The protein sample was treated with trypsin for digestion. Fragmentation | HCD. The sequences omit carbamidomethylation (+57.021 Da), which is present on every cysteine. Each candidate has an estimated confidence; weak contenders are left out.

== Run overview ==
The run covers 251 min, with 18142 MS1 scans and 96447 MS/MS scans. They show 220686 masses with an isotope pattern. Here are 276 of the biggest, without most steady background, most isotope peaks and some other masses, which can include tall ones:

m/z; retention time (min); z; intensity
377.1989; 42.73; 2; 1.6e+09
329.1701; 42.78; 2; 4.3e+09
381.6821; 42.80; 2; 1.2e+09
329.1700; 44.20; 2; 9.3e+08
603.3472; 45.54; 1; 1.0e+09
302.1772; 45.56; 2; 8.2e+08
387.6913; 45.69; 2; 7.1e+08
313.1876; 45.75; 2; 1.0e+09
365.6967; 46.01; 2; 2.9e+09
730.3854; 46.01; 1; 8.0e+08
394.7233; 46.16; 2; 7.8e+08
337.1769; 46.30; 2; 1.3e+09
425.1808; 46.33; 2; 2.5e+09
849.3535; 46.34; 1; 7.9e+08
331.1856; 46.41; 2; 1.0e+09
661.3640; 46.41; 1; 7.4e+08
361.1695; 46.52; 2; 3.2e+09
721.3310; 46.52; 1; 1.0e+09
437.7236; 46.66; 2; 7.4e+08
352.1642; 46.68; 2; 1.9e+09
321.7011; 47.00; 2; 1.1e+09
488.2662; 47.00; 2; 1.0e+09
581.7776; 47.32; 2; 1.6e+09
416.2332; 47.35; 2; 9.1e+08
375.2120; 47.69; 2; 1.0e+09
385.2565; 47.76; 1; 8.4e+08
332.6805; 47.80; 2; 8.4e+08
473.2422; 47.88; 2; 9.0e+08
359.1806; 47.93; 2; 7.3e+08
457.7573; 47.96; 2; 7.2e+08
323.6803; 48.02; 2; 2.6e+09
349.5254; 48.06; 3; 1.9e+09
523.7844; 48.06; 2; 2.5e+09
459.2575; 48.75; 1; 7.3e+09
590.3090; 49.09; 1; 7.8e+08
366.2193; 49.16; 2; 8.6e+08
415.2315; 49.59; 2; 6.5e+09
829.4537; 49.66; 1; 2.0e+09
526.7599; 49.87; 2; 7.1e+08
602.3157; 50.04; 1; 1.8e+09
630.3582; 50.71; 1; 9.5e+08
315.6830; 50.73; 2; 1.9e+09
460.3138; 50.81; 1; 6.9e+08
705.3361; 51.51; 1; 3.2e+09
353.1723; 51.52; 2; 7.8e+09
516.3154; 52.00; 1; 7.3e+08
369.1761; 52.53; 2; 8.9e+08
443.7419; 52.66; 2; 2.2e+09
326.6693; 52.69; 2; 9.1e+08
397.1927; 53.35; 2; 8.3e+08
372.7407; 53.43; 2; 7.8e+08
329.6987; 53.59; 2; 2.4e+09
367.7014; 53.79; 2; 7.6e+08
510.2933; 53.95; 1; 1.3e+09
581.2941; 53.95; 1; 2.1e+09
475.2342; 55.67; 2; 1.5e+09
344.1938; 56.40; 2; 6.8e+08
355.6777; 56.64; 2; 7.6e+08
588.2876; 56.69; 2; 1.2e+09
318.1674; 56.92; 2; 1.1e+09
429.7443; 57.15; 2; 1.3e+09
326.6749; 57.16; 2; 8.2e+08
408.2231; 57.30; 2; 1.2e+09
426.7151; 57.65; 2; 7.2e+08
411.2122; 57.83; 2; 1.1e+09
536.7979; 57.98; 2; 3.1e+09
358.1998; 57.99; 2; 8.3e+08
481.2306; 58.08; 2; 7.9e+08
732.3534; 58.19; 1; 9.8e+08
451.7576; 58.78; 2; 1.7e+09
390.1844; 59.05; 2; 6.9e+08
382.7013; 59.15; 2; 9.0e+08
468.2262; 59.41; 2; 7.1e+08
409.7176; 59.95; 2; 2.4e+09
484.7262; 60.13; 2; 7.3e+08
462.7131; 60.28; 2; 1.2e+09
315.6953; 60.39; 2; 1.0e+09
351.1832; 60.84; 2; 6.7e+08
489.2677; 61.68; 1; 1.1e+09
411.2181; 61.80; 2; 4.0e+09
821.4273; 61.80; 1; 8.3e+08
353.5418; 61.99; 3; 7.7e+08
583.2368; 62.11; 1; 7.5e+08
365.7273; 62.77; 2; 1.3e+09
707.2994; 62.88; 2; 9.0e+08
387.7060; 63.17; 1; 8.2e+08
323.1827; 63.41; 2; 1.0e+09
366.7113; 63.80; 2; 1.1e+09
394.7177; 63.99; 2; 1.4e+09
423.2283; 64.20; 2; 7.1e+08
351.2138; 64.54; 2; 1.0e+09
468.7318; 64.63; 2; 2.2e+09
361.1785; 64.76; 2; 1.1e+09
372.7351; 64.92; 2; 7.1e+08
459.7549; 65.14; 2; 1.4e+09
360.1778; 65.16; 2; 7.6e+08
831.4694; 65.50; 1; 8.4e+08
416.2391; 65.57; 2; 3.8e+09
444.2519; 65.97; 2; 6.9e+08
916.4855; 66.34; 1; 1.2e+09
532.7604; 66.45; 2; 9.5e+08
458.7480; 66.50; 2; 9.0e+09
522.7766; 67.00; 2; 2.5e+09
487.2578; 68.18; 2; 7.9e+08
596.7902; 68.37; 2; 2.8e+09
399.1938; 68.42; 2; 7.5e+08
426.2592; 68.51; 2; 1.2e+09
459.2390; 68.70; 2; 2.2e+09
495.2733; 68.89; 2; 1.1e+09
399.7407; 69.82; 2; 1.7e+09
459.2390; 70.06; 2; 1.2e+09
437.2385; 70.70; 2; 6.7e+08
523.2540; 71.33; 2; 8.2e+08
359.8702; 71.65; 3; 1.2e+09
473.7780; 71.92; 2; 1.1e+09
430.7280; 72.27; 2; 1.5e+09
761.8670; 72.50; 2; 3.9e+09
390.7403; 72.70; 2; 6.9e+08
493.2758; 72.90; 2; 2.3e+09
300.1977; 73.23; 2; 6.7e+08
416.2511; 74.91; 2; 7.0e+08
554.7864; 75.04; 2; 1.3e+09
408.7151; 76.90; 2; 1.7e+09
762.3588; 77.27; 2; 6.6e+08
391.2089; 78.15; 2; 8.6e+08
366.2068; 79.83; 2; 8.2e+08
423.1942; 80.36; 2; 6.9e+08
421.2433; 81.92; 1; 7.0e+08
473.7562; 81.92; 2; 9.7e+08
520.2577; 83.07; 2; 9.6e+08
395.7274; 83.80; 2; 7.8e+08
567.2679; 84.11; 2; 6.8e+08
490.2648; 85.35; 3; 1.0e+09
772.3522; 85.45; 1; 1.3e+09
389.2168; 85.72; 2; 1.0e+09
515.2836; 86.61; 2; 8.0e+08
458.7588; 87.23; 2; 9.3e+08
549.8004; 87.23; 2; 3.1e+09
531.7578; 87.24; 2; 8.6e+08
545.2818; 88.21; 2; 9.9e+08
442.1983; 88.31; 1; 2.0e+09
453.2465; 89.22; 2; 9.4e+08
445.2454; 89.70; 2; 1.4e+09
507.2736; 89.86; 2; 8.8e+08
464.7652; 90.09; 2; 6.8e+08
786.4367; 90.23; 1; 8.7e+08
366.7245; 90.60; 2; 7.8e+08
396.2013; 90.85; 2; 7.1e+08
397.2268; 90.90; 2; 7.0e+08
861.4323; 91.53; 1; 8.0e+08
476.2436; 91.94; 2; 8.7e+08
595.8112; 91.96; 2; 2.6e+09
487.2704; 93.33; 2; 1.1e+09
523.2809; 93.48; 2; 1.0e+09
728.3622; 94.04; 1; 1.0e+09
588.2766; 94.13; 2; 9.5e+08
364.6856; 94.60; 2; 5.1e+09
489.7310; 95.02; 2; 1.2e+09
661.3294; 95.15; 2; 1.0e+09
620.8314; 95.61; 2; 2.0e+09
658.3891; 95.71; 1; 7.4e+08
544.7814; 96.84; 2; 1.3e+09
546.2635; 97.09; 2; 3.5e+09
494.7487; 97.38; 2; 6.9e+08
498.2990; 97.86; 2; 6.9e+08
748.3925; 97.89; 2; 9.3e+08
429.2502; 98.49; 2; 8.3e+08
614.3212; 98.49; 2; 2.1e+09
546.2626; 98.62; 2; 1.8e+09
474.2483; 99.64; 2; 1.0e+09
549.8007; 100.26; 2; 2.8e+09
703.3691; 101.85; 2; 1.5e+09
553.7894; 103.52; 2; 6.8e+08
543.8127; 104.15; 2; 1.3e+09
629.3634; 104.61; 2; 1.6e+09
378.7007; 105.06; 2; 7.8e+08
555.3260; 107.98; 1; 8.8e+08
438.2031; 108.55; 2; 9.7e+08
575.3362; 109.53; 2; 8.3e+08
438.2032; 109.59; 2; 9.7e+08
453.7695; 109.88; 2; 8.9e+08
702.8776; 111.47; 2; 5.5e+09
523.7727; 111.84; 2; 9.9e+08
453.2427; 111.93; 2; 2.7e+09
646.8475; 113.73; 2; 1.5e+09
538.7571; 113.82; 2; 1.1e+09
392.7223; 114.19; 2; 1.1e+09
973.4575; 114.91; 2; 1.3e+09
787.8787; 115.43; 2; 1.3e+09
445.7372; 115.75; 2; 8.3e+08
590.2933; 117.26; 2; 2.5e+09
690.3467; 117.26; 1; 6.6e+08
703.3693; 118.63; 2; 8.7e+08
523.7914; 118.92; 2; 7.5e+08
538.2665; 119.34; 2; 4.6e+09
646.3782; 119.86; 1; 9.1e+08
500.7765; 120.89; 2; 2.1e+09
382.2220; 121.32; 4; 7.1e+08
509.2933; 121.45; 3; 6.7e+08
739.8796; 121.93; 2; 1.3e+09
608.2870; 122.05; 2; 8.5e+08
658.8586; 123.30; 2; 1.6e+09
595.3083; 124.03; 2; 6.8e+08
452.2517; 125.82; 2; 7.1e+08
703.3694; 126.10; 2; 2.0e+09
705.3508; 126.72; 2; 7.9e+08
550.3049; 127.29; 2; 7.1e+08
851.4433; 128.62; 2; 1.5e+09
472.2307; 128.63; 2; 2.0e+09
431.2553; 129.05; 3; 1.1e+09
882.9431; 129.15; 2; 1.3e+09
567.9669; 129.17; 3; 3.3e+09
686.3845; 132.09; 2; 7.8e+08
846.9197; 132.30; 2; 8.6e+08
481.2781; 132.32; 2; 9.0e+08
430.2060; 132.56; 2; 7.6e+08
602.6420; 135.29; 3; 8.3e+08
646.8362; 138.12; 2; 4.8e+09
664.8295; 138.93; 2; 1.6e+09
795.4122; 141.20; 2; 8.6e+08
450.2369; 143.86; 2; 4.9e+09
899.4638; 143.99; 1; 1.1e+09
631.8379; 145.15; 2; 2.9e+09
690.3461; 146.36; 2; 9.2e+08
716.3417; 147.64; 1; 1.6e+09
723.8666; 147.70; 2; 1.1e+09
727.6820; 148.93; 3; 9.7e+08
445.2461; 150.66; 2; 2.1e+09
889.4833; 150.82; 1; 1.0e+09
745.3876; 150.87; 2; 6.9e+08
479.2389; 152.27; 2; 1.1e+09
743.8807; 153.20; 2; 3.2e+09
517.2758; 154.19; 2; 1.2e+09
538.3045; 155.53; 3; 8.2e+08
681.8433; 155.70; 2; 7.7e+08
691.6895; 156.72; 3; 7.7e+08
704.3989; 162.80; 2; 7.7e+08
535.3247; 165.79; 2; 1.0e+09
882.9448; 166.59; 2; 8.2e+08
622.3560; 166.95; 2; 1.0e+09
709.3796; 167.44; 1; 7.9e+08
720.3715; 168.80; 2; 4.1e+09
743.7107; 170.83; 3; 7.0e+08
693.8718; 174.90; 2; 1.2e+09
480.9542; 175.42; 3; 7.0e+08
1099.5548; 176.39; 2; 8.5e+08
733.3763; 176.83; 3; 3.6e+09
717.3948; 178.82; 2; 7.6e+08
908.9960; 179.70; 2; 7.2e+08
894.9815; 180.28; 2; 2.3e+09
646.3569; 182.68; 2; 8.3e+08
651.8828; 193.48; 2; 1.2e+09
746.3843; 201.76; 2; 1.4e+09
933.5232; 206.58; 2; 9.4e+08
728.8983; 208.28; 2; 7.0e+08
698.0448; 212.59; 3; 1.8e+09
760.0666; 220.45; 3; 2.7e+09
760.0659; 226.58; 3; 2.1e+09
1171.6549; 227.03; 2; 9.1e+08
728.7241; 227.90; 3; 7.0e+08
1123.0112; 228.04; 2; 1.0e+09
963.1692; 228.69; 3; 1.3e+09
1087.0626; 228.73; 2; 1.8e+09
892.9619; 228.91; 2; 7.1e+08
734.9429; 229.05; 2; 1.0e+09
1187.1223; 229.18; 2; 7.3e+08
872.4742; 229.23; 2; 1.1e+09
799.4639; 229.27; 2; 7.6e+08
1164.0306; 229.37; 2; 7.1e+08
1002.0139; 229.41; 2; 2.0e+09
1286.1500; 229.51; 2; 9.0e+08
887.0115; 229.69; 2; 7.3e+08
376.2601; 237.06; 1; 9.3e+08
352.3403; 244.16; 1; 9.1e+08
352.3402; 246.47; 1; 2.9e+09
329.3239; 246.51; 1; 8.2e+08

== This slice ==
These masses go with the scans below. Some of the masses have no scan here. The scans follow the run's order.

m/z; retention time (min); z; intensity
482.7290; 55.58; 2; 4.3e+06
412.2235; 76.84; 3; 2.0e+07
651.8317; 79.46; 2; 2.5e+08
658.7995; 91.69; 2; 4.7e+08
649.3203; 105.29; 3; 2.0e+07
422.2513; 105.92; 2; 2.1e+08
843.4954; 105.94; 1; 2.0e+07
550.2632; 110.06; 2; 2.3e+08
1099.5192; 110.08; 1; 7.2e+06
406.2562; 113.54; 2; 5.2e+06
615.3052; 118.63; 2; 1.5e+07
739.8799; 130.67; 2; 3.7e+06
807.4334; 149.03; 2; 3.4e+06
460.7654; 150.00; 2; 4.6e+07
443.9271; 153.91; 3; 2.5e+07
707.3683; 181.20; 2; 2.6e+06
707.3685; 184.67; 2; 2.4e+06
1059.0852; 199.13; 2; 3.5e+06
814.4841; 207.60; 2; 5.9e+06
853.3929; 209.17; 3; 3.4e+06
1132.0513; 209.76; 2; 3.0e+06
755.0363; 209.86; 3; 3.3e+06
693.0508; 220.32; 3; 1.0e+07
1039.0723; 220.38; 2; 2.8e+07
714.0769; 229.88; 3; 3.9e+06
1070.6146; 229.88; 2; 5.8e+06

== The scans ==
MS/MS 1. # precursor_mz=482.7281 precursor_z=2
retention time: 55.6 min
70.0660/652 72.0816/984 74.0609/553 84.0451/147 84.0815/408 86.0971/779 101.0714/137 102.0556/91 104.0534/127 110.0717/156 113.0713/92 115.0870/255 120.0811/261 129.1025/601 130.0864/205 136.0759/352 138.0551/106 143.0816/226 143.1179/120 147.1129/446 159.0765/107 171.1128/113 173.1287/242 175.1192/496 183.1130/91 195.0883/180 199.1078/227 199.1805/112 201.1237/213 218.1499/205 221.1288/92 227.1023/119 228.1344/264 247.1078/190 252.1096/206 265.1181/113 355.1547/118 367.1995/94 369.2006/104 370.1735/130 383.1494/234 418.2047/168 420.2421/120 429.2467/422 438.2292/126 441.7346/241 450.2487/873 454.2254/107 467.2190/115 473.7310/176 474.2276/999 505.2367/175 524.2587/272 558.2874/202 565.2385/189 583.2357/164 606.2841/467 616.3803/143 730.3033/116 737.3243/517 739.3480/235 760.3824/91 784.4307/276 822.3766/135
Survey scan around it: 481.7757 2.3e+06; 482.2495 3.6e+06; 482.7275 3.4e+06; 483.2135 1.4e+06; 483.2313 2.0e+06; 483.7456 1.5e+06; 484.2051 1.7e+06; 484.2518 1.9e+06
Suggested sequence: AGVMTNSER
Match confidence: strong, 90%
Ions assigned: 72.0816 -> V immonium, 74.0609 -> T immonium, 84.0451 -> E-18 immonium, 101.0714 -> a2, 102.0556 -> E immonium, 104.0534 -> M immonium, 175.1192 -> y1, 228.1344 -> b3, 505.2367 -> y4, 606.2841 -> y5, 737.3243 -> y6

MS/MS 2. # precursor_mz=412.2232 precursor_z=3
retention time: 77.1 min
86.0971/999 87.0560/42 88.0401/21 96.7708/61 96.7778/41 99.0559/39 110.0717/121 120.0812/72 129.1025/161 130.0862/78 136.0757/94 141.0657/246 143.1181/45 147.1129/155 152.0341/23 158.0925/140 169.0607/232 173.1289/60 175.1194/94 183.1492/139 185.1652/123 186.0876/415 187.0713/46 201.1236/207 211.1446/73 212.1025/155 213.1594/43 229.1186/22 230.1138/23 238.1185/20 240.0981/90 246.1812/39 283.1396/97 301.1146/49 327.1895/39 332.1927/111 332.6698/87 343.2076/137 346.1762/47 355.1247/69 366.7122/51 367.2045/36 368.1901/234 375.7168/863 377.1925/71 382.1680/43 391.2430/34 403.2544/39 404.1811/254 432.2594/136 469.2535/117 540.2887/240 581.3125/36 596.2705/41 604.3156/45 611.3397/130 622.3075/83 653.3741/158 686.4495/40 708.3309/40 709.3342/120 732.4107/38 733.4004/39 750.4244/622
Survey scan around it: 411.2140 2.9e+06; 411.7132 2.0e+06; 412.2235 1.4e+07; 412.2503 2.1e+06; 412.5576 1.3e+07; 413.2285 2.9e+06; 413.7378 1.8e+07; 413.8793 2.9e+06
Suggested sequence: ANADLPLAHGQK
Match confidence: very strong, 99%
Ions assigned: 86.0971 -> L/I immonium, 87.0560 -> N immonium, 88.0401 -> D immonium, 110.0717 -> H immonium, 129.1025 -> y1-18, 130.0862 -> y1-17, 147.1129 -> y1, 158.0925 -> a2, 169.0607 -> b2-17, 183.1492 -> int. LP-28, 186.0876 -> b2, 187.0713 -> int. AD, 201.1236 -> int. DL-28, 211.1446 -> int. LP, 229.1186 -> int. DL, 240.0981 -> b3-17, 301.1146 -> int. NAD, 327.1895 -> y6^2+, 332.1927 -> y3, 355.1247 -> b4-17, 367.2045 -> y7-17^2+, 375.7168 -> y7^2+, 432.2594 -> y8^2+, 469.2535 -> y4, 540.2887 -> y5, 653.3741 -> y6, 733.4004 -> y7-17, 750.4244 -> y7

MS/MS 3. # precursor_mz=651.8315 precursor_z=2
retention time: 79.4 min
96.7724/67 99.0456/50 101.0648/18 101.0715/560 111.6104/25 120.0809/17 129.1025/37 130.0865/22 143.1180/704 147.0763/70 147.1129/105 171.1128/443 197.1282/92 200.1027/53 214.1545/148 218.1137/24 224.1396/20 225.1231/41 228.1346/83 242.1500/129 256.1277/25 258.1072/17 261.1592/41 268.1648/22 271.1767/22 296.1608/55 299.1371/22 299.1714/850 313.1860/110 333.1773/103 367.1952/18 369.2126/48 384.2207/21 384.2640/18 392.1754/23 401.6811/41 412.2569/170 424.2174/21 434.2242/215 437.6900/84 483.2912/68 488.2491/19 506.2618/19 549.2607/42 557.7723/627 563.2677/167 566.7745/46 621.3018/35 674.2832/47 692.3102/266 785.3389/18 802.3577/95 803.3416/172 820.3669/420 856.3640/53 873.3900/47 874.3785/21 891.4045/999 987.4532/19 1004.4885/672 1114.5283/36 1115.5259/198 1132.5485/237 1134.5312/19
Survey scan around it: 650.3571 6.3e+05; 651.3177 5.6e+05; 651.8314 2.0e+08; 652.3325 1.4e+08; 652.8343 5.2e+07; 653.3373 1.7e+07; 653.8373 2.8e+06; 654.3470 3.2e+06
Suggested sequence: AVQLAQEETGEK
Match confidence: very strong, 99%
Ions assigned: 101.0715 -> Q immonium, 129.1025 -> y1-18, 130.0865 -> y1-17, 143.1180 -> a2, 147.1129 -> y1, 171.1128 -> b2, 200.1027 -> int. AQ, 214.1545 -> int. QL-28, 228.1346 -> int. VQ, 242.1500 -> int. QL, 258.1072 -> int. QE, 271.1767 -> a3, 299.1714 -> b3, 313.1860 -> int. QLA, 333.1773 -> y3, 401.6811 -> y7-18^2+, 412.2569 -> b4, 434.2242 -> y4, 437.6900 -> y8-17^2+, 483.2912 -> b5, 557.7723 -> y10-18^2+, 563.2677 -> y5, 566.7745 -> y10^2+, 692.3102 -> y6, 802.3577 -> y7-18, 803.3416 -> y7-17, 820.3669 -> y7, 873.3900 -> y8-18, 874.3785 -> y8-17, 891.4045 -> y8, 1004.4885 -> y9, 1114.5283 -> y10-18, 1115.5259 -> y10-17, 1132.5485 -> y10

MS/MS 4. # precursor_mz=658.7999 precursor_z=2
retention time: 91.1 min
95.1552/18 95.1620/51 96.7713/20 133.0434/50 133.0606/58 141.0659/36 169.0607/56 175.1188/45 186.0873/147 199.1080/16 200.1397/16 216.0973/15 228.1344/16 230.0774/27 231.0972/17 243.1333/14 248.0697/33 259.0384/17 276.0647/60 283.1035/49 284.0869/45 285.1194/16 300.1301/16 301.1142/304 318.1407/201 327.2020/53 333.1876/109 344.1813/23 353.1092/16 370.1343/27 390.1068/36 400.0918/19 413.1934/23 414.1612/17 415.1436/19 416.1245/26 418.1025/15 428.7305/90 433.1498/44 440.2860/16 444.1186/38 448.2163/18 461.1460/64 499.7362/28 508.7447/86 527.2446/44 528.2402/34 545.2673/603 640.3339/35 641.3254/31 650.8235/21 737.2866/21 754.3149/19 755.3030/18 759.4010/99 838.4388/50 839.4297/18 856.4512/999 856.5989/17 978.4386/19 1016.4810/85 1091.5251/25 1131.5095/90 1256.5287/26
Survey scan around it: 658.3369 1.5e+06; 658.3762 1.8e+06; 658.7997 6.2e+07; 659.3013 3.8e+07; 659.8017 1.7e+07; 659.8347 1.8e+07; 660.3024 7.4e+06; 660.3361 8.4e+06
Suggested sequence: ANDCPTLPDSAR
Match confidence: very strong, 99%
Ions assigned: 133.0434 -> C(cam) immonium, 169.0607 -> b2-17, 175.1188 -> y1, 186.0873 -> b2, 199.1080 -> int. PT, 230.0774 -> int. ND, 248.0697 -> int. DC-28, 276.0647 -> int. DC, 283.1035 -> b3-18, 284.0869 -> b3-17, 301.1142 -> b3, 333.1876 -> y3, 390.1068 -> int. NDC, 428.7305 -> y8^2+, 433.1498 -> a4, 444.1186 -> b4-17, 448.2163 -> y4, 461.1460 -> b4, 499.7362 -> y9-18^2+, 508.7447 -> y9^2+, 528.2402 -> y5-17, 545.2673 -> y5, 641.3254 -> y6-17, 754.3149 -> b7-18, 755.3030 -> b7-17, 759.4010 -> y7, 838.4388 -> y8-18, 839.4297 -> y8-17, 856.4512 -> y8, 1016.4810 -> y9, 1131.5095 -> y10

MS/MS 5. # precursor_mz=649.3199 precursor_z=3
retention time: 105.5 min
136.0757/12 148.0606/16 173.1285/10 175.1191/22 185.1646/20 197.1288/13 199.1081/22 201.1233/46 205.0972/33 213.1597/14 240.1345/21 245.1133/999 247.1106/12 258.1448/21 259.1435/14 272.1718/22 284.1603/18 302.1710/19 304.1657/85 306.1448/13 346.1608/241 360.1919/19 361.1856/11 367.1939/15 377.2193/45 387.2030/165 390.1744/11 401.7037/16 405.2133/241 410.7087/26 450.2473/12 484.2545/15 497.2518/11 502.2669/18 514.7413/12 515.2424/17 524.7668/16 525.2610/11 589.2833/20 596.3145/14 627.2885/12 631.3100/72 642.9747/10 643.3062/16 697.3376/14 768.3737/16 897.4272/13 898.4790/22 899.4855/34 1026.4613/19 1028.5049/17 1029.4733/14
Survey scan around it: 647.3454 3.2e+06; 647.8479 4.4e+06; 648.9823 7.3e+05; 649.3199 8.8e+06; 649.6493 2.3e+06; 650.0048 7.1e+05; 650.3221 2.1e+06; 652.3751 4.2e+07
Suggested sequence: RYYLHSVEEAAEHNAR isolated at M+1
Match confidence: strong, 90%
Ions assigned: 136.0757 -> Y immonium, 175.1191 -> y1, 360.1919 -> y3, 367.1939 -> b5^2+, 401.7037 -> b6-18^2+, 410.7087 -> b6^2+, 497.2518 -> y4, 524.7668 -> b8^2+, 589.2833 -> b9^2+, 596.3145 -> b4, 642.9747 -> precursor-18^3+, 643.3062 -> precursor-17^3+, 697.3376 -> y6, 768.3737 -> y7, 897.4272 -> y8, 1026.4613 -> y9

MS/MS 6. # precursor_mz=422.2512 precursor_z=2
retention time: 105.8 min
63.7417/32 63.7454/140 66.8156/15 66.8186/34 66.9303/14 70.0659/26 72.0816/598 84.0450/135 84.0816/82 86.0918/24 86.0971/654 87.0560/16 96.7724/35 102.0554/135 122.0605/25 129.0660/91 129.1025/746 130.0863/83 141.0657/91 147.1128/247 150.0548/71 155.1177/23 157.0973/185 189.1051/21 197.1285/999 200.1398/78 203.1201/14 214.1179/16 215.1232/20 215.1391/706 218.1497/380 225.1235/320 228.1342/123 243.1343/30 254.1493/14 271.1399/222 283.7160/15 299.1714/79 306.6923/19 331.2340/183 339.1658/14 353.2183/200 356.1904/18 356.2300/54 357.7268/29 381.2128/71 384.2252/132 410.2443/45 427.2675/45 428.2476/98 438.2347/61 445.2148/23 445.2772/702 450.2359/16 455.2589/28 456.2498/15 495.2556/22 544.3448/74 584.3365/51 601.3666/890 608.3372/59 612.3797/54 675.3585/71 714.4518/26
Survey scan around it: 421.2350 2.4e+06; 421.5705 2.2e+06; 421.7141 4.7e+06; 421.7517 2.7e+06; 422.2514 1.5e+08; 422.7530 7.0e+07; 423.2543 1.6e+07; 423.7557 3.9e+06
Suggested sequence: ELGVNLAK
Match confidence: very strong, 99%
Ions assigned: 72.0816 -> V immonium, 84.0450 -> E-18 immonium, 84.0816 -> K-17 immonium, 86.0971 -> L/I immonium, 87.0560 -> N immonium, 102.0554 -> a1, 129.1025 -> y1-18, 130.0863 -> y1-17, 147.1128 -> y1, 157.0973 -> int. GV, 200.1398 -> y2-18, 214.1179 -> int. VN, 215.1391 -> a2, 218.1497 -> y2, 225.1235 -> b2-18, 228.1342 -> int. NL, 243.1343 -> b2, 271.1399 -> int. GVN, 299.1714 -> int. NLA, 331.2340 -> y3, 357.7268 -> y7^2+, 381.2128 -> b4-18, 384.2252 -> int. LGVN, 427.2675 -> y4-18, 428.2476 -> y4-17, 445.2772 -> y4, 495.2556 -> b5-18, 544.3448 -> y5, 584.3365 -> y6-17, 601.3666 -> y6, 608.3372 -> b6-18, 714.4518 -> y7

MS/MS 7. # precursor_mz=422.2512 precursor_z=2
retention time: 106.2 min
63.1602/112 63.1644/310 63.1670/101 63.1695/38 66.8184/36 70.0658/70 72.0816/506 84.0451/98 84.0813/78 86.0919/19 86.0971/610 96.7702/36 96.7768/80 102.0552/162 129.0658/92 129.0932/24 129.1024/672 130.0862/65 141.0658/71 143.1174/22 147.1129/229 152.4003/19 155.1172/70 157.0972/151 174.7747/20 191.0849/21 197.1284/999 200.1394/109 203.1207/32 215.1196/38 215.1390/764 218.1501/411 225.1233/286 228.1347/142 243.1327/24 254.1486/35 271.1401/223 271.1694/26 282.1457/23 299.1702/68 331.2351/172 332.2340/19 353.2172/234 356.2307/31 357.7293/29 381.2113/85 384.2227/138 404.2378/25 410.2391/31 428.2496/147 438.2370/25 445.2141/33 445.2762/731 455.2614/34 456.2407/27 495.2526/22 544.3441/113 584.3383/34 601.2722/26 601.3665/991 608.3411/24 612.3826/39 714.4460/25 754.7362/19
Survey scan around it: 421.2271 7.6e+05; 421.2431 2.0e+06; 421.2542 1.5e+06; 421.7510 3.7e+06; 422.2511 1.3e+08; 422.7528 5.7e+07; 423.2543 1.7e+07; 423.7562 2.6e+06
Same precursor as scan 6 and at about the same time. Recurring here: that scan's y1, y2, y3, y4, y5, y6, y7 and y7^2+.
Suggested sequence: ELGVNLAK
Match confidence: very strong, 99%
Ions assigned: 72.0816 -> V immonium, 84.0451 -> E-18 immonium, 84.0813 -> K-17 immonium, 86.0971 -> L/I immonium, 102.0552 -> a1, 129.1024 -> y1-18, 130.0862 -> y1-17, 147.1129 -> y1, 157.0972 -> int. GV, 200.1394 -> y2-18, 215.1390 -> a2, 218.1501 -> y2, 225.1233 -> b2-18, 228.1347 -> int. NL, 243.1327 -> b2, 271.1401 -> int. GVN, 282.1457 -> b3-18, 299.1702 -> int. NLA, 331.2351 -> y3, 357.7293 -> y7^2+, 381.2113 -> b4-18, 384.2227 -> int. LGVN, 428.2496 -> y4-17, 445.2762 -> y4, 495.2526 -> b5-18, 544.3441 -> y5, 584.3383 -> y6-17, 601.3665 -> y6, 608.3411 -> b6-18, 714.4460 -> y7

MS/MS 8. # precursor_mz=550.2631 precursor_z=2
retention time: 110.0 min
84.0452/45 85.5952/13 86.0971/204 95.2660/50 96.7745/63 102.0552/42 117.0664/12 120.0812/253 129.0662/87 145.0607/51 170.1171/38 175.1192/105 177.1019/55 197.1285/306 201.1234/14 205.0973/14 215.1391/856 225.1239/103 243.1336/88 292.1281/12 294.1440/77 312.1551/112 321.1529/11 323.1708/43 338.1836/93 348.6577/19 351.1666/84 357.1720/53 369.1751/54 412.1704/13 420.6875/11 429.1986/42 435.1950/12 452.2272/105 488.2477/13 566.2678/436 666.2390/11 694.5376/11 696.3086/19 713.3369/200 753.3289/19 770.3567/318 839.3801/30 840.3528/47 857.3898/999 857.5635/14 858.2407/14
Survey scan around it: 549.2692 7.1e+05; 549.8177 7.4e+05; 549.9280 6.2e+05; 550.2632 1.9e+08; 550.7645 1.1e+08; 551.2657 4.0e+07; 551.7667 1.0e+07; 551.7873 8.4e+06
Suggested sequence: EISGFNNYR
Match confidence: very strong, 99%
Ions assigned: 84.0452 -> E-18 immonium, 86.0971 -> L/I immonium, 102.0552 -> a1, 117.0664 -> int. SG-28, 120.0812 -> F immonium, 145.0607 -> int. SG, 175.1192 -> y1, 177.1019 -> int. GF-28, 201.1234 -> int. IS, 205.0973 -> int. GF, 215.1391 -> a2, 225.1239 -> b2-18, 243.1336 -> b2, 292.1281 -> int. SGF, 312.1551 -> b3-18, 321.1529 -> y2-17, 338.1836 -> y2, 348.6577 -> y5-17^2+, 357.1720 -> y5^2+, 369.1751 -> b4-18, 420.6875 -> y7-17^2+, 429.1986 -> y7^2+, 435.1950 -> y3-17, 452.2272 -> y3, 566.2678 -> y4, 696.3086 -> y5-17, 713.3369 -> y5, 753.3289 -> y6-17, 770.3567 -> y6, 839.3801 -> y7-18, 857.3898 -> y7

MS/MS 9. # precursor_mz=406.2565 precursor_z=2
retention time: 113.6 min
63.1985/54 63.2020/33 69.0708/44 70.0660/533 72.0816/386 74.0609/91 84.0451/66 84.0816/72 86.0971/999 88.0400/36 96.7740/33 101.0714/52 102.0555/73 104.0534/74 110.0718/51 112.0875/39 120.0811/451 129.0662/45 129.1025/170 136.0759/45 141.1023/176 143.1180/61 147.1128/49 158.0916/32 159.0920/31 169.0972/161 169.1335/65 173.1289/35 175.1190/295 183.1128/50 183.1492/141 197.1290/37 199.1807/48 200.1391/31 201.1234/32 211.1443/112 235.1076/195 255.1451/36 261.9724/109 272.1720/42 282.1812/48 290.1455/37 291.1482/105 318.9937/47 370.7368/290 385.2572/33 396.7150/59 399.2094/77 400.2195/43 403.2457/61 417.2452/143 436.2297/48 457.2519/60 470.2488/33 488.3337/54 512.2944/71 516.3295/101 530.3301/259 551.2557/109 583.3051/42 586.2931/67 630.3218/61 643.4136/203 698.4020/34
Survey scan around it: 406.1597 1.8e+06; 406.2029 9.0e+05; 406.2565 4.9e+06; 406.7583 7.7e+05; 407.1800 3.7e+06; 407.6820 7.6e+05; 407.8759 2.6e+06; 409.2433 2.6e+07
Suggested sequence: APLILER
Match confidence: strong, 95%
Ions assigned: 70.0660 -> P immonium, 84.0451 -> E-18 immonium, 86.0971 -> L/I immonium, 102.0555 -> E immonium, 112.0875 -> R-17 immonium, 141.1023 -> a2, 158.0916 -> y1-17, 169.0972 -> b2, 175.1190 -> y1, 183.1492 -> int. PL-28, 211.1443 -> int. PL, 282.1812 -> b3, 370.7368 -> y6^2+, 400.2195 -> y3-17, 417.2452 -> y3, 530.3301 -> y4, 643.4136 -> y5

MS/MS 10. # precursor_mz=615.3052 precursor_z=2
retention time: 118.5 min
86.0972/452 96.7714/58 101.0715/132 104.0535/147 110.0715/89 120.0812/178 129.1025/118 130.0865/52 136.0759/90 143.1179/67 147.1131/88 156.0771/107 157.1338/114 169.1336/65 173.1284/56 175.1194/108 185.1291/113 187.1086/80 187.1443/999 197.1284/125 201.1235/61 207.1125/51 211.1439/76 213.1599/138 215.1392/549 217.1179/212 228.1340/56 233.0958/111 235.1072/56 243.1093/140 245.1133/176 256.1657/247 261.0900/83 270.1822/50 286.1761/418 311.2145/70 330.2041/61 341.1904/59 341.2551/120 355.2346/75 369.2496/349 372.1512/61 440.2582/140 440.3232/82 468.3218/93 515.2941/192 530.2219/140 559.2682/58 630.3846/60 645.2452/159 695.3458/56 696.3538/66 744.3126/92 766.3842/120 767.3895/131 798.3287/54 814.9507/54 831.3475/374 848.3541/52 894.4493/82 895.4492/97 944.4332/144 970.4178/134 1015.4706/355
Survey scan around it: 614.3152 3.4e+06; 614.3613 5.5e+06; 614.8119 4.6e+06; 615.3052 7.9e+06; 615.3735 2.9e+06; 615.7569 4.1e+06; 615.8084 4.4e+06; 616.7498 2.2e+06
Suggested sequence: TIALSVDSAESH
Match confidence: very strong, 99%
Ions assigned: 86.0972 -> L/I immonium, 110.0715 -> H immonium, 156.0771 -> y1, 157.1338 -> int. IA-28, 173.1284 -> int. LS-28, 185.1291 -> int. IA, 187.1086 -> int. SV, 187.1443 -> a2, 197.1284 -> b2-18, 201.1235 -> int. LS, 215.1392 -> b2, 243.1093 -> y2, 286.1761 -> b3, 372.1512 -> y3, 530.2219 -> y5, 645.2452 -> y6, 744.3126 -> y7, 831.3475 -> y8, 944.4332 -> y9, 1015.4706 -> y10

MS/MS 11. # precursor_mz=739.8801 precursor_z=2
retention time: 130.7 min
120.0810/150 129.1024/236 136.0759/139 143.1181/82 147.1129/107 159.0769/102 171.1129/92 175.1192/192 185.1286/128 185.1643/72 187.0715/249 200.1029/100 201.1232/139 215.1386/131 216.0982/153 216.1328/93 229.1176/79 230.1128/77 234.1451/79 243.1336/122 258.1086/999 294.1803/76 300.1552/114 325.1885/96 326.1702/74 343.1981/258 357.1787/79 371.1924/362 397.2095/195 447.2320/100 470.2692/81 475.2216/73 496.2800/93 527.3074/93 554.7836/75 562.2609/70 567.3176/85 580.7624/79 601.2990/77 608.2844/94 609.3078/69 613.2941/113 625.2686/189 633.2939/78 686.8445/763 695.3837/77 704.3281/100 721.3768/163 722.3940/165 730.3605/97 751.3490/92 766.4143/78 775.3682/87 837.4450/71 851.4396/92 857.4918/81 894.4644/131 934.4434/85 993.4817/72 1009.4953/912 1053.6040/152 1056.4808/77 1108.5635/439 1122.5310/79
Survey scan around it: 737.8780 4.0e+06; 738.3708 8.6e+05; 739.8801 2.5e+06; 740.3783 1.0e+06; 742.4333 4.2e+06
Suggested sequence: TSLTEAVAAADSQGR isolated at M+2
Match confidence: moderate, 65%
Ions assigned: 175.1192 -> y1, 447.2320 -> y4, 562.2609 -> y5, 633.2939 -> y6, 704.3281 -> y7, 730.3605 -> precursor-17^2+, 775.3682 -> y8

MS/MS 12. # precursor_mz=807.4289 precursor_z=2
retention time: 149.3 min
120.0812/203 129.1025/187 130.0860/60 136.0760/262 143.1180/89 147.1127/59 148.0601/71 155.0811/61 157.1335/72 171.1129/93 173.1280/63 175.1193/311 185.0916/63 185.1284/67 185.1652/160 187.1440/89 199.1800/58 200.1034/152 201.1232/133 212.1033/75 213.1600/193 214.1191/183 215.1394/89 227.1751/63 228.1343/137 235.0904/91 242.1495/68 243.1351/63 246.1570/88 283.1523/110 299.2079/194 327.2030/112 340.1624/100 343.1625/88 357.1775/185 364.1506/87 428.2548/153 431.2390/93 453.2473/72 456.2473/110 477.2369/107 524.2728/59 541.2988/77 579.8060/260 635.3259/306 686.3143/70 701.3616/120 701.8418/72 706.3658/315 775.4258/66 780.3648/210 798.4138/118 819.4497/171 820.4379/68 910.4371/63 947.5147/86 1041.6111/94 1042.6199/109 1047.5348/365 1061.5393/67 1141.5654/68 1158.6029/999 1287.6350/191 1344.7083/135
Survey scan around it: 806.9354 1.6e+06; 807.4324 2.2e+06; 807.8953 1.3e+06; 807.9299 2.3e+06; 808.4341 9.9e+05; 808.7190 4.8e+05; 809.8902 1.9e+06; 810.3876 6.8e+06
Suggested sequence: VGGLEPNQLAGFQQR
Match confidence: very strong, 99%
Ions assigned: 120.0812 -> F immonium, 129.1025 -> a2, 143.1180 -> int. GL-28, 157.1335 -> int. LA-28, 171.1129 -> int. GL, 175.1193 -> y1, 185.1284 -> int. LA, 212.1033 -> int. PN, 214.1191 -> b3, 215.1394 -> int. LE-28, 228.1343 -> int. GGL, 242.1495 -> int. QL, 243.1351 -> int. LE, 299.2079 -> a4, 327.2030 -> b4, 340.1624 -> int. PNQ, 357.1775 -> int. GGLE, 428.2548 -> a5, 431.2390 -> y3, 453.2473 -> int. PNQL, 456.2473 -> b5, 579.8060 -> y10^2+, 635.3259 -> y5, 706.3658 -> y6, 798.4138 -> precursor-18^2+, 819.4497 -> y7, 947.5147 -> y8, 1158.6029 -> y10, 1287.6350 -> y11

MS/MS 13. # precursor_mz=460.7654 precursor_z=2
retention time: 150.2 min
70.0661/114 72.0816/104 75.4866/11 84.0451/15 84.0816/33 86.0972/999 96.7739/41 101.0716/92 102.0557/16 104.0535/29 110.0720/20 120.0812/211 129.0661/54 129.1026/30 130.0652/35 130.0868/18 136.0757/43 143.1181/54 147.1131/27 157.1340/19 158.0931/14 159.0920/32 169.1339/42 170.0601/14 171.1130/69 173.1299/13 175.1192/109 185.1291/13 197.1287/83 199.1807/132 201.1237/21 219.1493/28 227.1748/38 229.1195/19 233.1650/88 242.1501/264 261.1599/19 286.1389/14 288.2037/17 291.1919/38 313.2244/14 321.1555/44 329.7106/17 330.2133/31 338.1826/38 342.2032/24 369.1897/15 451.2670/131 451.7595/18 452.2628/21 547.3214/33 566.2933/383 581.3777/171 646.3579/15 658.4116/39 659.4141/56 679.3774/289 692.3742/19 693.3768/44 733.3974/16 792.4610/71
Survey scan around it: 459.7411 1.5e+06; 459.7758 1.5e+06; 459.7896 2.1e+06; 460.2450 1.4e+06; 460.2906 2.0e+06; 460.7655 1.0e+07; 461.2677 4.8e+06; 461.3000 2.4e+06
Suggested sequence: QLLDYLR
Match confidence: moderate, 80%
Could also be: AIGLDIYR - very weak, 15%
Another sequence also explains some of the peaks.
Ions assigned under the best match: 84.0451 -> Q-17 immonium, 86.0972 -> L/I immonium, 101.0716 -> a1, 136.0757 -> Y immonium, 158.0931 -> y1-17, 175.1192 -> y1, 199.1807 -> int. LL-28, 201.1237 -> int. LD-28, 227.1748 -> int. LL, 229.1195 -> int. LD, 242.1501 -> b2, 288.2037 -> y2, 342.2032 -> int. LLD, 451.2670 -> y3, 451.7595 -> precursor-18^2+, 566.2933 -> y4, 679.3774 -> y5, 792.4610 -> y6

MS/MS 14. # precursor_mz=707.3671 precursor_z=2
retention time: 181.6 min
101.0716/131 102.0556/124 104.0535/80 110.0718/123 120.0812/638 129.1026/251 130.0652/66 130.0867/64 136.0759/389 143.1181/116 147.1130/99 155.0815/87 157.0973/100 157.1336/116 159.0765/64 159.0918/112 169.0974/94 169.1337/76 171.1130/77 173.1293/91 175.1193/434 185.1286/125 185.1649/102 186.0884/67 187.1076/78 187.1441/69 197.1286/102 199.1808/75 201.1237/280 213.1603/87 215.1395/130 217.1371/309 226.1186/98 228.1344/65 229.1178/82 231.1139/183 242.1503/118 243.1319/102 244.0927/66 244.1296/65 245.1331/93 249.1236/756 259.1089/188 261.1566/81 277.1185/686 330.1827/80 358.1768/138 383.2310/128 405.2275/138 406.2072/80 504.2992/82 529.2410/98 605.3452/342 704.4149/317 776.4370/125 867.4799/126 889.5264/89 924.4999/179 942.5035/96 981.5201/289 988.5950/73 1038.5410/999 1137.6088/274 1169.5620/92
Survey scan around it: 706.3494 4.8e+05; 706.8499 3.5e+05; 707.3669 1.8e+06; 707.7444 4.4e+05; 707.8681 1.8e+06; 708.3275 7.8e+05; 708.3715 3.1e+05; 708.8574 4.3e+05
Suggested sequence: EFVGGGYVTVMVR
Match confidence: very strong, 99%
Ions assigned: 102.0556 -> a1, 104.0535 -> M immonium, 120.0812 -> F immonium, 129.1026 -> int. VG-28, 136.0759 -> Y immonium, 157.0973 -> int. VG, 173.1293 -> int. VT-28, 175.1193 -> y1, 201.1237 -> int. VT, 249.1236 -> a2, 259.1089 -> b2-18, 277.1185 -> b2, 330.1827 -> int. VMV, 358.1768 -> b3-18, 405.2275 -> y3, 504.2992 -> y4, 529.2410 -> b6-18, 605.3452 -> y5, 704.4149 -> y6, 867.4799 -> y7, 924.4999 -> y8, 981.5201 -> y9, 1038.5410 -> y10, 1137.6088 -> y11

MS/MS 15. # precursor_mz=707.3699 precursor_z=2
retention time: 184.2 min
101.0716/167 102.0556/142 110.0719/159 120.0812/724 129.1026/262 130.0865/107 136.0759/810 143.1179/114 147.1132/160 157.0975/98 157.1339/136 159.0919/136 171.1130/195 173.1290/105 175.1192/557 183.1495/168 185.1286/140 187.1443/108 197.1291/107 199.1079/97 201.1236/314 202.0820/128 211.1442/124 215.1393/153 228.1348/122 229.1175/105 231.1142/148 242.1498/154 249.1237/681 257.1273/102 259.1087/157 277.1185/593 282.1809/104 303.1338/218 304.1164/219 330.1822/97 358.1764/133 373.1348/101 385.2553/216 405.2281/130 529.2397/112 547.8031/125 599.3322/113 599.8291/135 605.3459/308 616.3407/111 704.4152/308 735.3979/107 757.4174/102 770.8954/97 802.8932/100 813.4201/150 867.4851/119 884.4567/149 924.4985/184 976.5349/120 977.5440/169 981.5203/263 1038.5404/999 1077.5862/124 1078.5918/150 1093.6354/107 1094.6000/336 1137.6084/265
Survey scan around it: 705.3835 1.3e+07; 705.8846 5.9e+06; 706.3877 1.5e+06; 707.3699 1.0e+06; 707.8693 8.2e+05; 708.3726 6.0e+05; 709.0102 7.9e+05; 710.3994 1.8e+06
The same precursor as scan 14, but 3 min later. Recurring here: that scan's y3, y5, y6, y7, y8, y9, y10 and y11.
Suggested sequence: EFVGGGYVTVMVR
Match confidence: strong, 90%
Ions assigned: 102.0556 -> a1, 120.0812 -> F immonium, 129.1026 -> int. VG-28, 136.0759 -> Y immonium, 157.0975 -> int. VG, 173.1290 -> int. VT-28, 175.1192 -> y1, 201.1236 -> int. VT, 231.1142 -> int. VM, 249.1237 -> a2, 259.1087 -> b2-18, 277.1185 -> b2, 330.1822 -> int. VMV, 358.1764 -> b3-18, 405.2281 -> y3, 529.2397 -> b6-18, 605.3459 -> y5, 704.4152 -> y6, 867.4851 -> y7, 924.4985 -> y8, 981.5203 -> y9, 1038.5404 -> y10, 1137.6084 -> y11

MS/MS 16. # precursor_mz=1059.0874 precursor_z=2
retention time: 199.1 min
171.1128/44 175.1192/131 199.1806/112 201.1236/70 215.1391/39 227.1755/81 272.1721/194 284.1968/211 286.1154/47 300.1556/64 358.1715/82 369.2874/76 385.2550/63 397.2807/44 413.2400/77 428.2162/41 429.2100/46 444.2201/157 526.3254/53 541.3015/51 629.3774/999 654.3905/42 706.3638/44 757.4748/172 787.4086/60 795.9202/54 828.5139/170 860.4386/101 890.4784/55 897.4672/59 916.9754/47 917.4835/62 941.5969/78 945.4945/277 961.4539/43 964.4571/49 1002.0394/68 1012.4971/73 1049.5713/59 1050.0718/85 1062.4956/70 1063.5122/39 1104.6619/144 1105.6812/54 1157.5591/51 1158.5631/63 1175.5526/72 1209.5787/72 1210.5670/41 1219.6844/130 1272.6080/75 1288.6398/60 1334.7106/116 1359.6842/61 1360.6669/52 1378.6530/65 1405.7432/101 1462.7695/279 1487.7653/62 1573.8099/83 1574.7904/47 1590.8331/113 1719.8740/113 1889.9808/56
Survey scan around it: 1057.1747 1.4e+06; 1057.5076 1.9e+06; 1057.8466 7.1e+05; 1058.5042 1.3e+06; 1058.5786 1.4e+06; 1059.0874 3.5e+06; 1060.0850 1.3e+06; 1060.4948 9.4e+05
Suggested sequence: IIGLEQGADDYLAKPFLPR isolated at M+1
Match confidence: strong, 90%
Ions assigned: 171.1128 -> int. IG, 175.1192 -> y1, 199.1806 -> a2, 227.1755 -> b2, 272.1721 -> y2, 284.1968 -> b3, 300.1556 -> int. GLE, 369.2874 -> a4, 385.2550 -> y3, 397.2807 -> b4, 413.2400 -> int. IGLE, 428.2162 -> int. GLEQ, 526.3254 -> b5, 629.3774 -> y5, 654.3905 -> b6, 757.4748 -> y6, 787.4086 -> y14-17^2+, 795.9202 -> y14^2+, 828.5139 -> y7, 860.4386 -> y15^2+, 897.4672 -> b9, 916.9754 -> y16^2+, 917.4835 -> y16^2+ iso1, 941.5969 -> y8, 945.4945 -> y17^2+, 1002.0394 -> y18^2+, 1012.4971 -> b10, 1049.5713 -> precursor-18^2+, 1050.0718 -> precursor-17^2+, 1104.6619 -> y9, 1157.5591 -> b11-18, 1158.5631 -> b11-18 iso1, 1175.5526 -> b11, 1219.6844 -> y10, 1288.6398 -> b12, 1334.7106 -> y11, 1359.6842 -> b13, 1405.7432 -> y12, 1462.7695 -> y13, 1487.7653 -> b14, 1573.8099 -> y14-17, 1590.8331 -> y14, 1719.8740 -> y15, 1889.9808 -> y17

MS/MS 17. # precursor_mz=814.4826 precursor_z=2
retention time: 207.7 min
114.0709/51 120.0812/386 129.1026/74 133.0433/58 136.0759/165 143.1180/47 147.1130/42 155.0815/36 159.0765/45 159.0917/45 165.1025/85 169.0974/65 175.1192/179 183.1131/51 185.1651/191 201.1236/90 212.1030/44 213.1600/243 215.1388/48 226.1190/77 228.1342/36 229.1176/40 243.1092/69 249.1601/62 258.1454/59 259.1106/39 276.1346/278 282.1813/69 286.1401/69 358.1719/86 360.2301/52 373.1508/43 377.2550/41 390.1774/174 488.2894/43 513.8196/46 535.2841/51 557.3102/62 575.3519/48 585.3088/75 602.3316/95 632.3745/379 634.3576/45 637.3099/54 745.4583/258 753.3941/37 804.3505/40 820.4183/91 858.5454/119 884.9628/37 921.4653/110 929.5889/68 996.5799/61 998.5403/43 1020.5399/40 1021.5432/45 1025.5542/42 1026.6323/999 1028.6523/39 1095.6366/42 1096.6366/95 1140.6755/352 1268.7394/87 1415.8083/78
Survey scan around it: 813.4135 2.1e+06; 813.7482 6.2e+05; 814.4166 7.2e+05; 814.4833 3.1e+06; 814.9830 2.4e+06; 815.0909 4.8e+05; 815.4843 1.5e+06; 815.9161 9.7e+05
Suggested sequence: LVFQNPALLASLSVR
Match confidence: very strong, 99%
Ions assigned: 120.0812 -> F immonium, 159.0765 -> int. AS, 169.0974 -> int. PA, 175.1192 -> y1, 183.1131 -> int. SL-18, 185.1651 -> a2, 201.1236 -> int. SL, 212.1030 -> int. NP, 213.1600 -> b2, 243.1092 -> int. QN, 276.1346 -> int. FQ, 282.1813 -> int. PAL, 360.2301 -> b3, 390.1774 -> int. FQN, 488.2894 -> b4, 513.8196 -> y10^2+, 585.3088 -> b5-17, 602.3316 -> b5, 632.3745 -> y6, 745.4583 -> y7, 753.3941 -> b7-17, 858.5454 -> y8, 929.5889 -> y9, 996.5799 -> b9, 1026.6323 -> y10, 1140.6755 -> y11, 1268.7394 -> y12, 1415.8083 -> y13

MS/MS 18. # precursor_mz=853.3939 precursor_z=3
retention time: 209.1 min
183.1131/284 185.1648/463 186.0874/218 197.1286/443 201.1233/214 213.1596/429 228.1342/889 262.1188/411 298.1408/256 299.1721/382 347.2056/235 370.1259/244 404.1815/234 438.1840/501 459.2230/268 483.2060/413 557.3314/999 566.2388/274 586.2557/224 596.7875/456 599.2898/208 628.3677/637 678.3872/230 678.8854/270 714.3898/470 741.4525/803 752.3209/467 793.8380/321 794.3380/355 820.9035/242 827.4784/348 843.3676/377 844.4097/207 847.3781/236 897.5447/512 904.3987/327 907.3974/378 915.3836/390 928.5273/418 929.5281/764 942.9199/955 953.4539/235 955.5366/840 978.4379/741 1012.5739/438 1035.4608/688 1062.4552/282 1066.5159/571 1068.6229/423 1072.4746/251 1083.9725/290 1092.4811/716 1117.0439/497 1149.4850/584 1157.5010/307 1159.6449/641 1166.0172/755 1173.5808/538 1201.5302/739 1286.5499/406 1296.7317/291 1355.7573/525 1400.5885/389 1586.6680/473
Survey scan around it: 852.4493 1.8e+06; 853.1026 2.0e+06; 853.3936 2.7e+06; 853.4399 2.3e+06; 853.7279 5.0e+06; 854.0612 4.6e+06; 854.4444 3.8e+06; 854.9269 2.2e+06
Suggested sequence: AGVFNNAAQVWNHSFYWQCMK
Match confidence: very strong, 99%
Ions assigned: 228.1342 -> b3, 299.1721 -> int. AQV, 438.1840 -> y3, 566.2388 -> y4, 752.3209 -> y5, 793.8380 -> y11^2+, 794.3380 -> y11^2+ iso1, 843.3676 -> y12^2+, 847.3781 -> precursor-18^3+, 907.3974 -> y13^2+, 915.3836 -> y6, 942.9199 -> y14^2+, 978.4379 -> y15^2+, 1035.4608 -> y16^2+, 1062.4552 -> y7, 1083.9725 -> y17-17^2+, 1092.4811 -> y17^2+, 1149.4850 -> y8, 1157.5010 -> y18-17^2+, 1166.0172 -> y18^2+, 1286.5499 -> y9, 1400.5885 -> y10, 1586.6680 -> y11

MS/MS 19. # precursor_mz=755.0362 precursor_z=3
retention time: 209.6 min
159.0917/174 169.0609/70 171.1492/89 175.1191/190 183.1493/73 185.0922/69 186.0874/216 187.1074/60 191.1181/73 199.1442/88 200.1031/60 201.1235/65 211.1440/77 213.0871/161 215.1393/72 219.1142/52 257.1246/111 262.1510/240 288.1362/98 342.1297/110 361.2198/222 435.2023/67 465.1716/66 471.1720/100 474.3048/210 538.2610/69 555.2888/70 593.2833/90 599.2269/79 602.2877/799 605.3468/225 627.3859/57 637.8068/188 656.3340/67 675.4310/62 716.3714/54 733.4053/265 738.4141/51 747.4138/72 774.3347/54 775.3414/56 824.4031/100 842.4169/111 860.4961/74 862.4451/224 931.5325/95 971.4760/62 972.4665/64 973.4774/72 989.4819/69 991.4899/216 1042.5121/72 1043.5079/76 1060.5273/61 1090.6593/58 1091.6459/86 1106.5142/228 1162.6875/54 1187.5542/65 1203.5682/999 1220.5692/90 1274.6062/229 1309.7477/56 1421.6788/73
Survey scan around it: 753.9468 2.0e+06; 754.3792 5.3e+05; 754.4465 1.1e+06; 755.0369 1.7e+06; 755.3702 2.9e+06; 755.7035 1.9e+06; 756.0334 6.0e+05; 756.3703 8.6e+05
Suggested sequence: GQAQGLTWFAPDEEQMLVSR
Match confidence: very strong, 99%
Ions assigned: 159.0917 -> W immonium, 169.0609 -> b2-17, 175.1191 -> y1, 185.0922 -> int. PD-28, 186.0874 -> b2, 187.1074 -> int. VS, 191.1181 -> int. FA-28, 200.1031 -> int. QA, 213.0871 -> int. PD, 215.1393 -> int. LT, 219.1142 -> int. FA, 257.1246 -> b3, 262.1510 -> y2, 288.1362 -> int. TW, 342.1297 -> int. PDE, 361.2198 -> y3, 435.2023 -> int. TWF, 471.1720 -> int. PDEE, 474.3048 -> y4, 538.2610 -> b6-17, 555.2888 -> b6, 593.2833 -> y10-18^2+, 599.2269 -> int. PDEEQ, 602.2877 -> y10^2+, 605.3468 -> y5, 637.8068 -> y11^2+, 656.3340 -> b7, 716.3714 -> y6-17, 733.4053 -> y6, 824.4031 -> b8-18, 842.4169 -> b8, 862.4451 -> y7, 971.4760 -> b9-18, 972.4665 -> b9-17, 973.4774 -> y8-18, 989.4819 -> b9, 991.4899 -> y8, 1042.5121 -> b10-18, 1043.5079 -> b10-18 iso1, 1060.5273 -> b10, 1106.5142 -> y9, 1203.5682 -> y10, 1274.6062 -> y11, 1421.6788 -> y12

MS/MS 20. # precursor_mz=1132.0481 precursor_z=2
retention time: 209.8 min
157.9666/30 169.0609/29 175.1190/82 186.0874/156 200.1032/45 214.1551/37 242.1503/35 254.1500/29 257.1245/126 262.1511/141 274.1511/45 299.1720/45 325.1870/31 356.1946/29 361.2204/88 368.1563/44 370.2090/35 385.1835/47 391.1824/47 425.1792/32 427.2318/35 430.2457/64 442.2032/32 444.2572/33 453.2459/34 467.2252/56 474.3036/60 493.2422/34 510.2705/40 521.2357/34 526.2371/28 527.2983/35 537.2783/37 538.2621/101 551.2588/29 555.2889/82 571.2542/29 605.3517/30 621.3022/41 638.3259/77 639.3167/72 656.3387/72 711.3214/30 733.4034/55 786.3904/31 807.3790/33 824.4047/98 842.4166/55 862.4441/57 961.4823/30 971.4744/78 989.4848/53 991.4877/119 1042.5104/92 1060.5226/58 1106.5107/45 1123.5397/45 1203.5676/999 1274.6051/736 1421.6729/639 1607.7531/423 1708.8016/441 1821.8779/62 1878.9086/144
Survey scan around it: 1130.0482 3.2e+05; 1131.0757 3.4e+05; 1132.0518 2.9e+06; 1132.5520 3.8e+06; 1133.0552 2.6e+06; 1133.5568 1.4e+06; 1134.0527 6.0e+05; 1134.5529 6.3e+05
Same neutral mass as scan 19, at another charge and at about the same time. Shared peaks include scan 19's y4, y6, y7, y8, y9, y10, y11 and y12.
Suggested sequence: GQAQGLTWFAPDEEQMLVSR
Match confidence: very strong, 99%
Ions assigned: 169.0609 -> b2-17, 175.1190 -> y1, 186.0874 -> b2, 200.1032 -> int. QA, 257.1245 -> b3, 262.1511 -> y2, 299.1720 -> int. QGL, 361.2204 -> y3, 368.1563 -> b4-17, 370.2090 -> int. AQGL, 385.1835 -> b4, 425.1792 -> b5-17, 442.2032 -> b5, 474.3036 -> y4, 537.2783 -> b6-18, 538.2621 -> b6-17, 555.2889 -> b6, 638.3259 -> b7-18, 656.3387 -> b7, 733.4034 -> y6, 824.4047 -> b8-18, 842.4166 -> b8, 862.4441 -> y7, 971.4744 -> b9-18, 989.4848 -> b9, 991.4877 -> y8, 1042.5104 -> b10-18, 1060.5226 -> b10, 1106.5107 -> y9, 1123.5397 -> precursor-17^2+, 1203.5676 -> y10, 1274.6051 -> y11, 1421.6729 -> y12, 1607.7531 -> y13, 1708.8016 -> y14, 1821.8779 -> y15, 1878.9086 -> y16

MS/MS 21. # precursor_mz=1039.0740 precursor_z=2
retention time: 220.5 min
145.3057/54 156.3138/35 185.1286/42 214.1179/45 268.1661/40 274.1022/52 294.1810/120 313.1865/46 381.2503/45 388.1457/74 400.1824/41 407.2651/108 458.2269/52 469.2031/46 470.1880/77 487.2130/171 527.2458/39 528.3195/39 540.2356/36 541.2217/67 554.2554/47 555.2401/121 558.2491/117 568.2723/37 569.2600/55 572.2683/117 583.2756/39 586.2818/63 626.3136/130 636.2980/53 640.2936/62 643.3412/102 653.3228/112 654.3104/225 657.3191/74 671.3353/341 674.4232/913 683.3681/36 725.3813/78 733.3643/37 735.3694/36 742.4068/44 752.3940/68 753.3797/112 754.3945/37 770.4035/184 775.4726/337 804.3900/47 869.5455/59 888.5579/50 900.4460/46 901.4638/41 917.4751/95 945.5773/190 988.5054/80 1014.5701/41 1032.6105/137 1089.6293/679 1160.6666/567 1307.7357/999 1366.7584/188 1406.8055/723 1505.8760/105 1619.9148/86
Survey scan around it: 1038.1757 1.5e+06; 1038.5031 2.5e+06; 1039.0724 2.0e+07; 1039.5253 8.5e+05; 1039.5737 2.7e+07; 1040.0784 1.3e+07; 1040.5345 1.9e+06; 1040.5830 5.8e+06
Suggested sequence: LASGENVVFAGSGITPGLLFK
Match confidence: very strong, 99%
Ions assigned: 185.1286 -> b2, 214.1179 -> int. NV, 268.1661 -> int. PGL, 274.1022 -> int. SGE, 294.1810 -> y2, 313.1865 -> int. NVV, 381.2503 -> int. PGLL, 388.1457 -> int. SGEN, 400.1824 -> int. GENV, 407.2651 -> y3, 458.2269 -> b5, 528.3195 -> int. PGLLF, 554.2554 -> b6-18, 555.2401 -> b6-17, 572.2683 -> b6, 643.3412 -> a7, 653.3228 -> b7-18, 654.3104 -> b7-17, 671.3353 -> b7, 674.4232 -> y6, 742.4068 -> a8, 752.3940 -> b8-18, 753.3797 -> b8-17, 770.4035 -> b8, 775.4726 -> y7, 888.5579 -> y8, 900.4460 -> b9-17, 917.4751 -> b9, 945.5773 -> y9, 988.5054 -> b10, 1032.6105 -> y10, 1089.6293 -> y11, 1160.6666 -> y12, 1307.7357 -> y13, 1406.8055 -> y14, 1505.8760 -> y15, 1619.9148 -> y16

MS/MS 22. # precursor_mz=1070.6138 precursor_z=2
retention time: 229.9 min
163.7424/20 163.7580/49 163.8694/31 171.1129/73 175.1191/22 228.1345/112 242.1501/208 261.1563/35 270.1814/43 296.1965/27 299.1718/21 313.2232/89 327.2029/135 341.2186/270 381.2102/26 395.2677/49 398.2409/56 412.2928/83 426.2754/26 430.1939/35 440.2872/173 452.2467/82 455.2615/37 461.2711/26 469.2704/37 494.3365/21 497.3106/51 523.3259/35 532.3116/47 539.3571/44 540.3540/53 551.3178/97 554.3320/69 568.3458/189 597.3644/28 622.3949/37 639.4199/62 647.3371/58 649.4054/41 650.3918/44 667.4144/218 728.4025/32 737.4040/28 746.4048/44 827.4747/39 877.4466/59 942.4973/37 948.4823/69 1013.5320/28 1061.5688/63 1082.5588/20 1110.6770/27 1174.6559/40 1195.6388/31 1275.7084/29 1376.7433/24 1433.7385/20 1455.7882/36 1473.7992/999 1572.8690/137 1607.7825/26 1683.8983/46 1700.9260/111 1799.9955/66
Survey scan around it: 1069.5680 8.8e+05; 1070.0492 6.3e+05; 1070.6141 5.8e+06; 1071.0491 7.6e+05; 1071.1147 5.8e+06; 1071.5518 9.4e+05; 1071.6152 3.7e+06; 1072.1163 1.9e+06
Suggested sequence: GIAVVQVPTTLLAM[Oxidation]VDAAIGGK
Match confidence: very strong, 99%
Ions assigned: 171.1129 -> b2, 228.1345 -> int. VQ, 242.1501 -> b3, 261.1563 -> y3, 270.1814 -> int. AVV, 299.1718 -> int. AIGG, 313.2232 -> a4, 327.2029 -> int. VVQ, 341.2186 -> b4, 398.2409 -> int. AVVQ, 412.2928 -> a5, 440.2872 -> b5, 540.3540 -> a6, 551.3178 -> b6-17, 568.3458 -> b6, 597.3644 -> int. PTTLLA, 639.4199 -> a7, 649.4054 -> b7-18, 650.3918 -> b7-17, 667.4144 -> b7, 728.4025 -> y15-18^2+, 737.4040 -> y15^2+, 877.4466 -> y9, 948.4823 -> y10, 1061.5688 -> y11, 1174.6559 -> y12, 1275.7084 -> y13, 1376.7433 -> y14, 1455.7882 -> y15-18, 1473.7992 -> y15, 1572.8690 -> y16, 1683.8983 -> y17-17, 1700.9260 -> y17, 1799.9955 -> y18

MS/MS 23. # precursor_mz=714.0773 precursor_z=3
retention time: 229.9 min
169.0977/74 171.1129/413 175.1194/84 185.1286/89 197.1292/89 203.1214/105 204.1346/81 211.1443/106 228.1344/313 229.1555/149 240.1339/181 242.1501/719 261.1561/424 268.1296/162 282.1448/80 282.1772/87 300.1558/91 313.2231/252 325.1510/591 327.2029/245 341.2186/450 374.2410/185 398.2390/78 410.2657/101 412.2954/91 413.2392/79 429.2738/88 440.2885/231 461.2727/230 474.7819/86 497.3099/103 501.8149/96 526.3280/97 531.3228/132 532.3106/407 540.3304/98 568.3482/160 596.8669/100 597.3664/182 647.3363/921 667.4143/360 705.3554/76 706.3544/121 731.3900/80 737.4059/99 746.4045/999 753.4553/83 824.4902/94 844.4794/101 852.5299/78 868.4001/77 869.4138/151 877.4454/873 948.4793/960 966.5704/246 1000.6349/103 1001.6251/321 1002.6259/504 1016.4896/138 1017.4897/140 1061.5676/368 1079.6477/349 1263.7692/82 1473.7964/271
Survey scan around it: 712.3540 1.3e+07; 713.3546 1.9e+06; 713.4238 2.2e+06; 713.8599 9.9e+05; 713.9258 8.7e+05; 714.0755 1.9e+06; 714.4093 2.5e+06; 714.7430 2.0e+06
Same neutral mass as scan 22, in a different charge state and at about the same time. Recurring here: scan 22's b6, b7, y3, y9, y10, y11, y15 and y15^2+.
Suggested sequence: GIAVVQVPTTLLAM[Oxidation]VDAAIGGK
Match confidence: very strong, 99%
Ions assigned: 171.1129 -> b2, 185.1286 -> int. IA, 197.1292 -> int. VP, 204.1346 -> y2, 228.1344 -> int. VQ, 242.1501 -> b3, 261.1561 -> y3, 282.1448 -> int. PTT-18, 300.1558 -> int. PTT, 313.2231 -> a4, 327.2029 -> int. VVQ, 341.2186 -> b4, 374.2410 -> y4, 398.2390 -> int. AVVQ, 412.2954 -> a5, 413.2392 -> int. PTTL, 429.2738 -> int. TTLL, 440.2885 -> b5, 526.3280 -> int. PTTLL, 568.3482 -> b6, 667.4143 -> b7, 737.4059 -> y15^2+, 877.4454 -> y9, 948.4793 -> y10, 966.5704 -> b10, 1061.5676 -> y11, 1079.6477 -> b11, 1263.7692 -> b13, 1473.7964 -> y15

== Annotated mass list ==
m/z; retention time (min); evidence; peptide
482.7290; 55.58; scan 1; AGVMTNSER
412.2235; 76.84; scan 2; ANADLPLAHGQK
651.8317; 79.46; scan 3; AVQLAQEETGEK
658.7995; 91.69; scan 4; ANDCPTLPDSAR
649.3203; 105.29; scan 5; RYYLHSVEEAAEHNAR isolated at M+1
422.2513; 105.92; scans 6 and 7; ELGVNLAK
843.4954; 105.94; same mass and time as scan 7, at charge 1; ELGVNLAK
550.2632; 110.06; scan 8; EISGFNNYR
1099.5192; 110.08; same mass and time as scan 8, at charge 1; EISGFNNYR
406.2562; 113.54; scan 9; APLILER
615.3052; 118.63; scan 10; TIALSVDSAESH
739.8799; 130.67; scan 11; TSLTEAVAAADSQGR isolated at M+2 (uncertain)
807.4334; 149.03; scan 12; VGGLEPNQLAGFQQR
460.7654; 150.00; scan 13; QLLDYLR (uncertain)
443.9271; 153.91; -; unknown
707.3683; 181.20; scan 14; EFVGGGYVTVMVR
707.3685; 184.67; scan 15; EFVGGGYVTVMVR
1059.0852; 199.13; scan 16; IIGLEQGADDYLAKPFLPR isolated at M+1
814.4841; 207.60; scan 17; LVFQNPALLASLSVR
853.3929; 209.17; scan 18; AGVFNNAAQVWNHSFYWQCMK
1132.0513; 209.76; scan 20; GQAQGLTWFAPDEEQMLVSR
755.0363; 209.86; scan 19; GQAQGLTWFAPDEEQMLVSR
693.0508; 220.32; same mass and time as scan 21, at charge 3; LASGENVVFAGSGITPGLLFK
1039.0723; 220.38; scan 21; LASGENVVFAGSGITPGLLFK
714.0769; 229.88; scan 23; GIAVVQVPTTLLAM[Oxidation]VDAAIGGK
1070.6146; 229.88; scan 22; GIAVVQVPTTLLAM[Oxidation]VDAAIGGK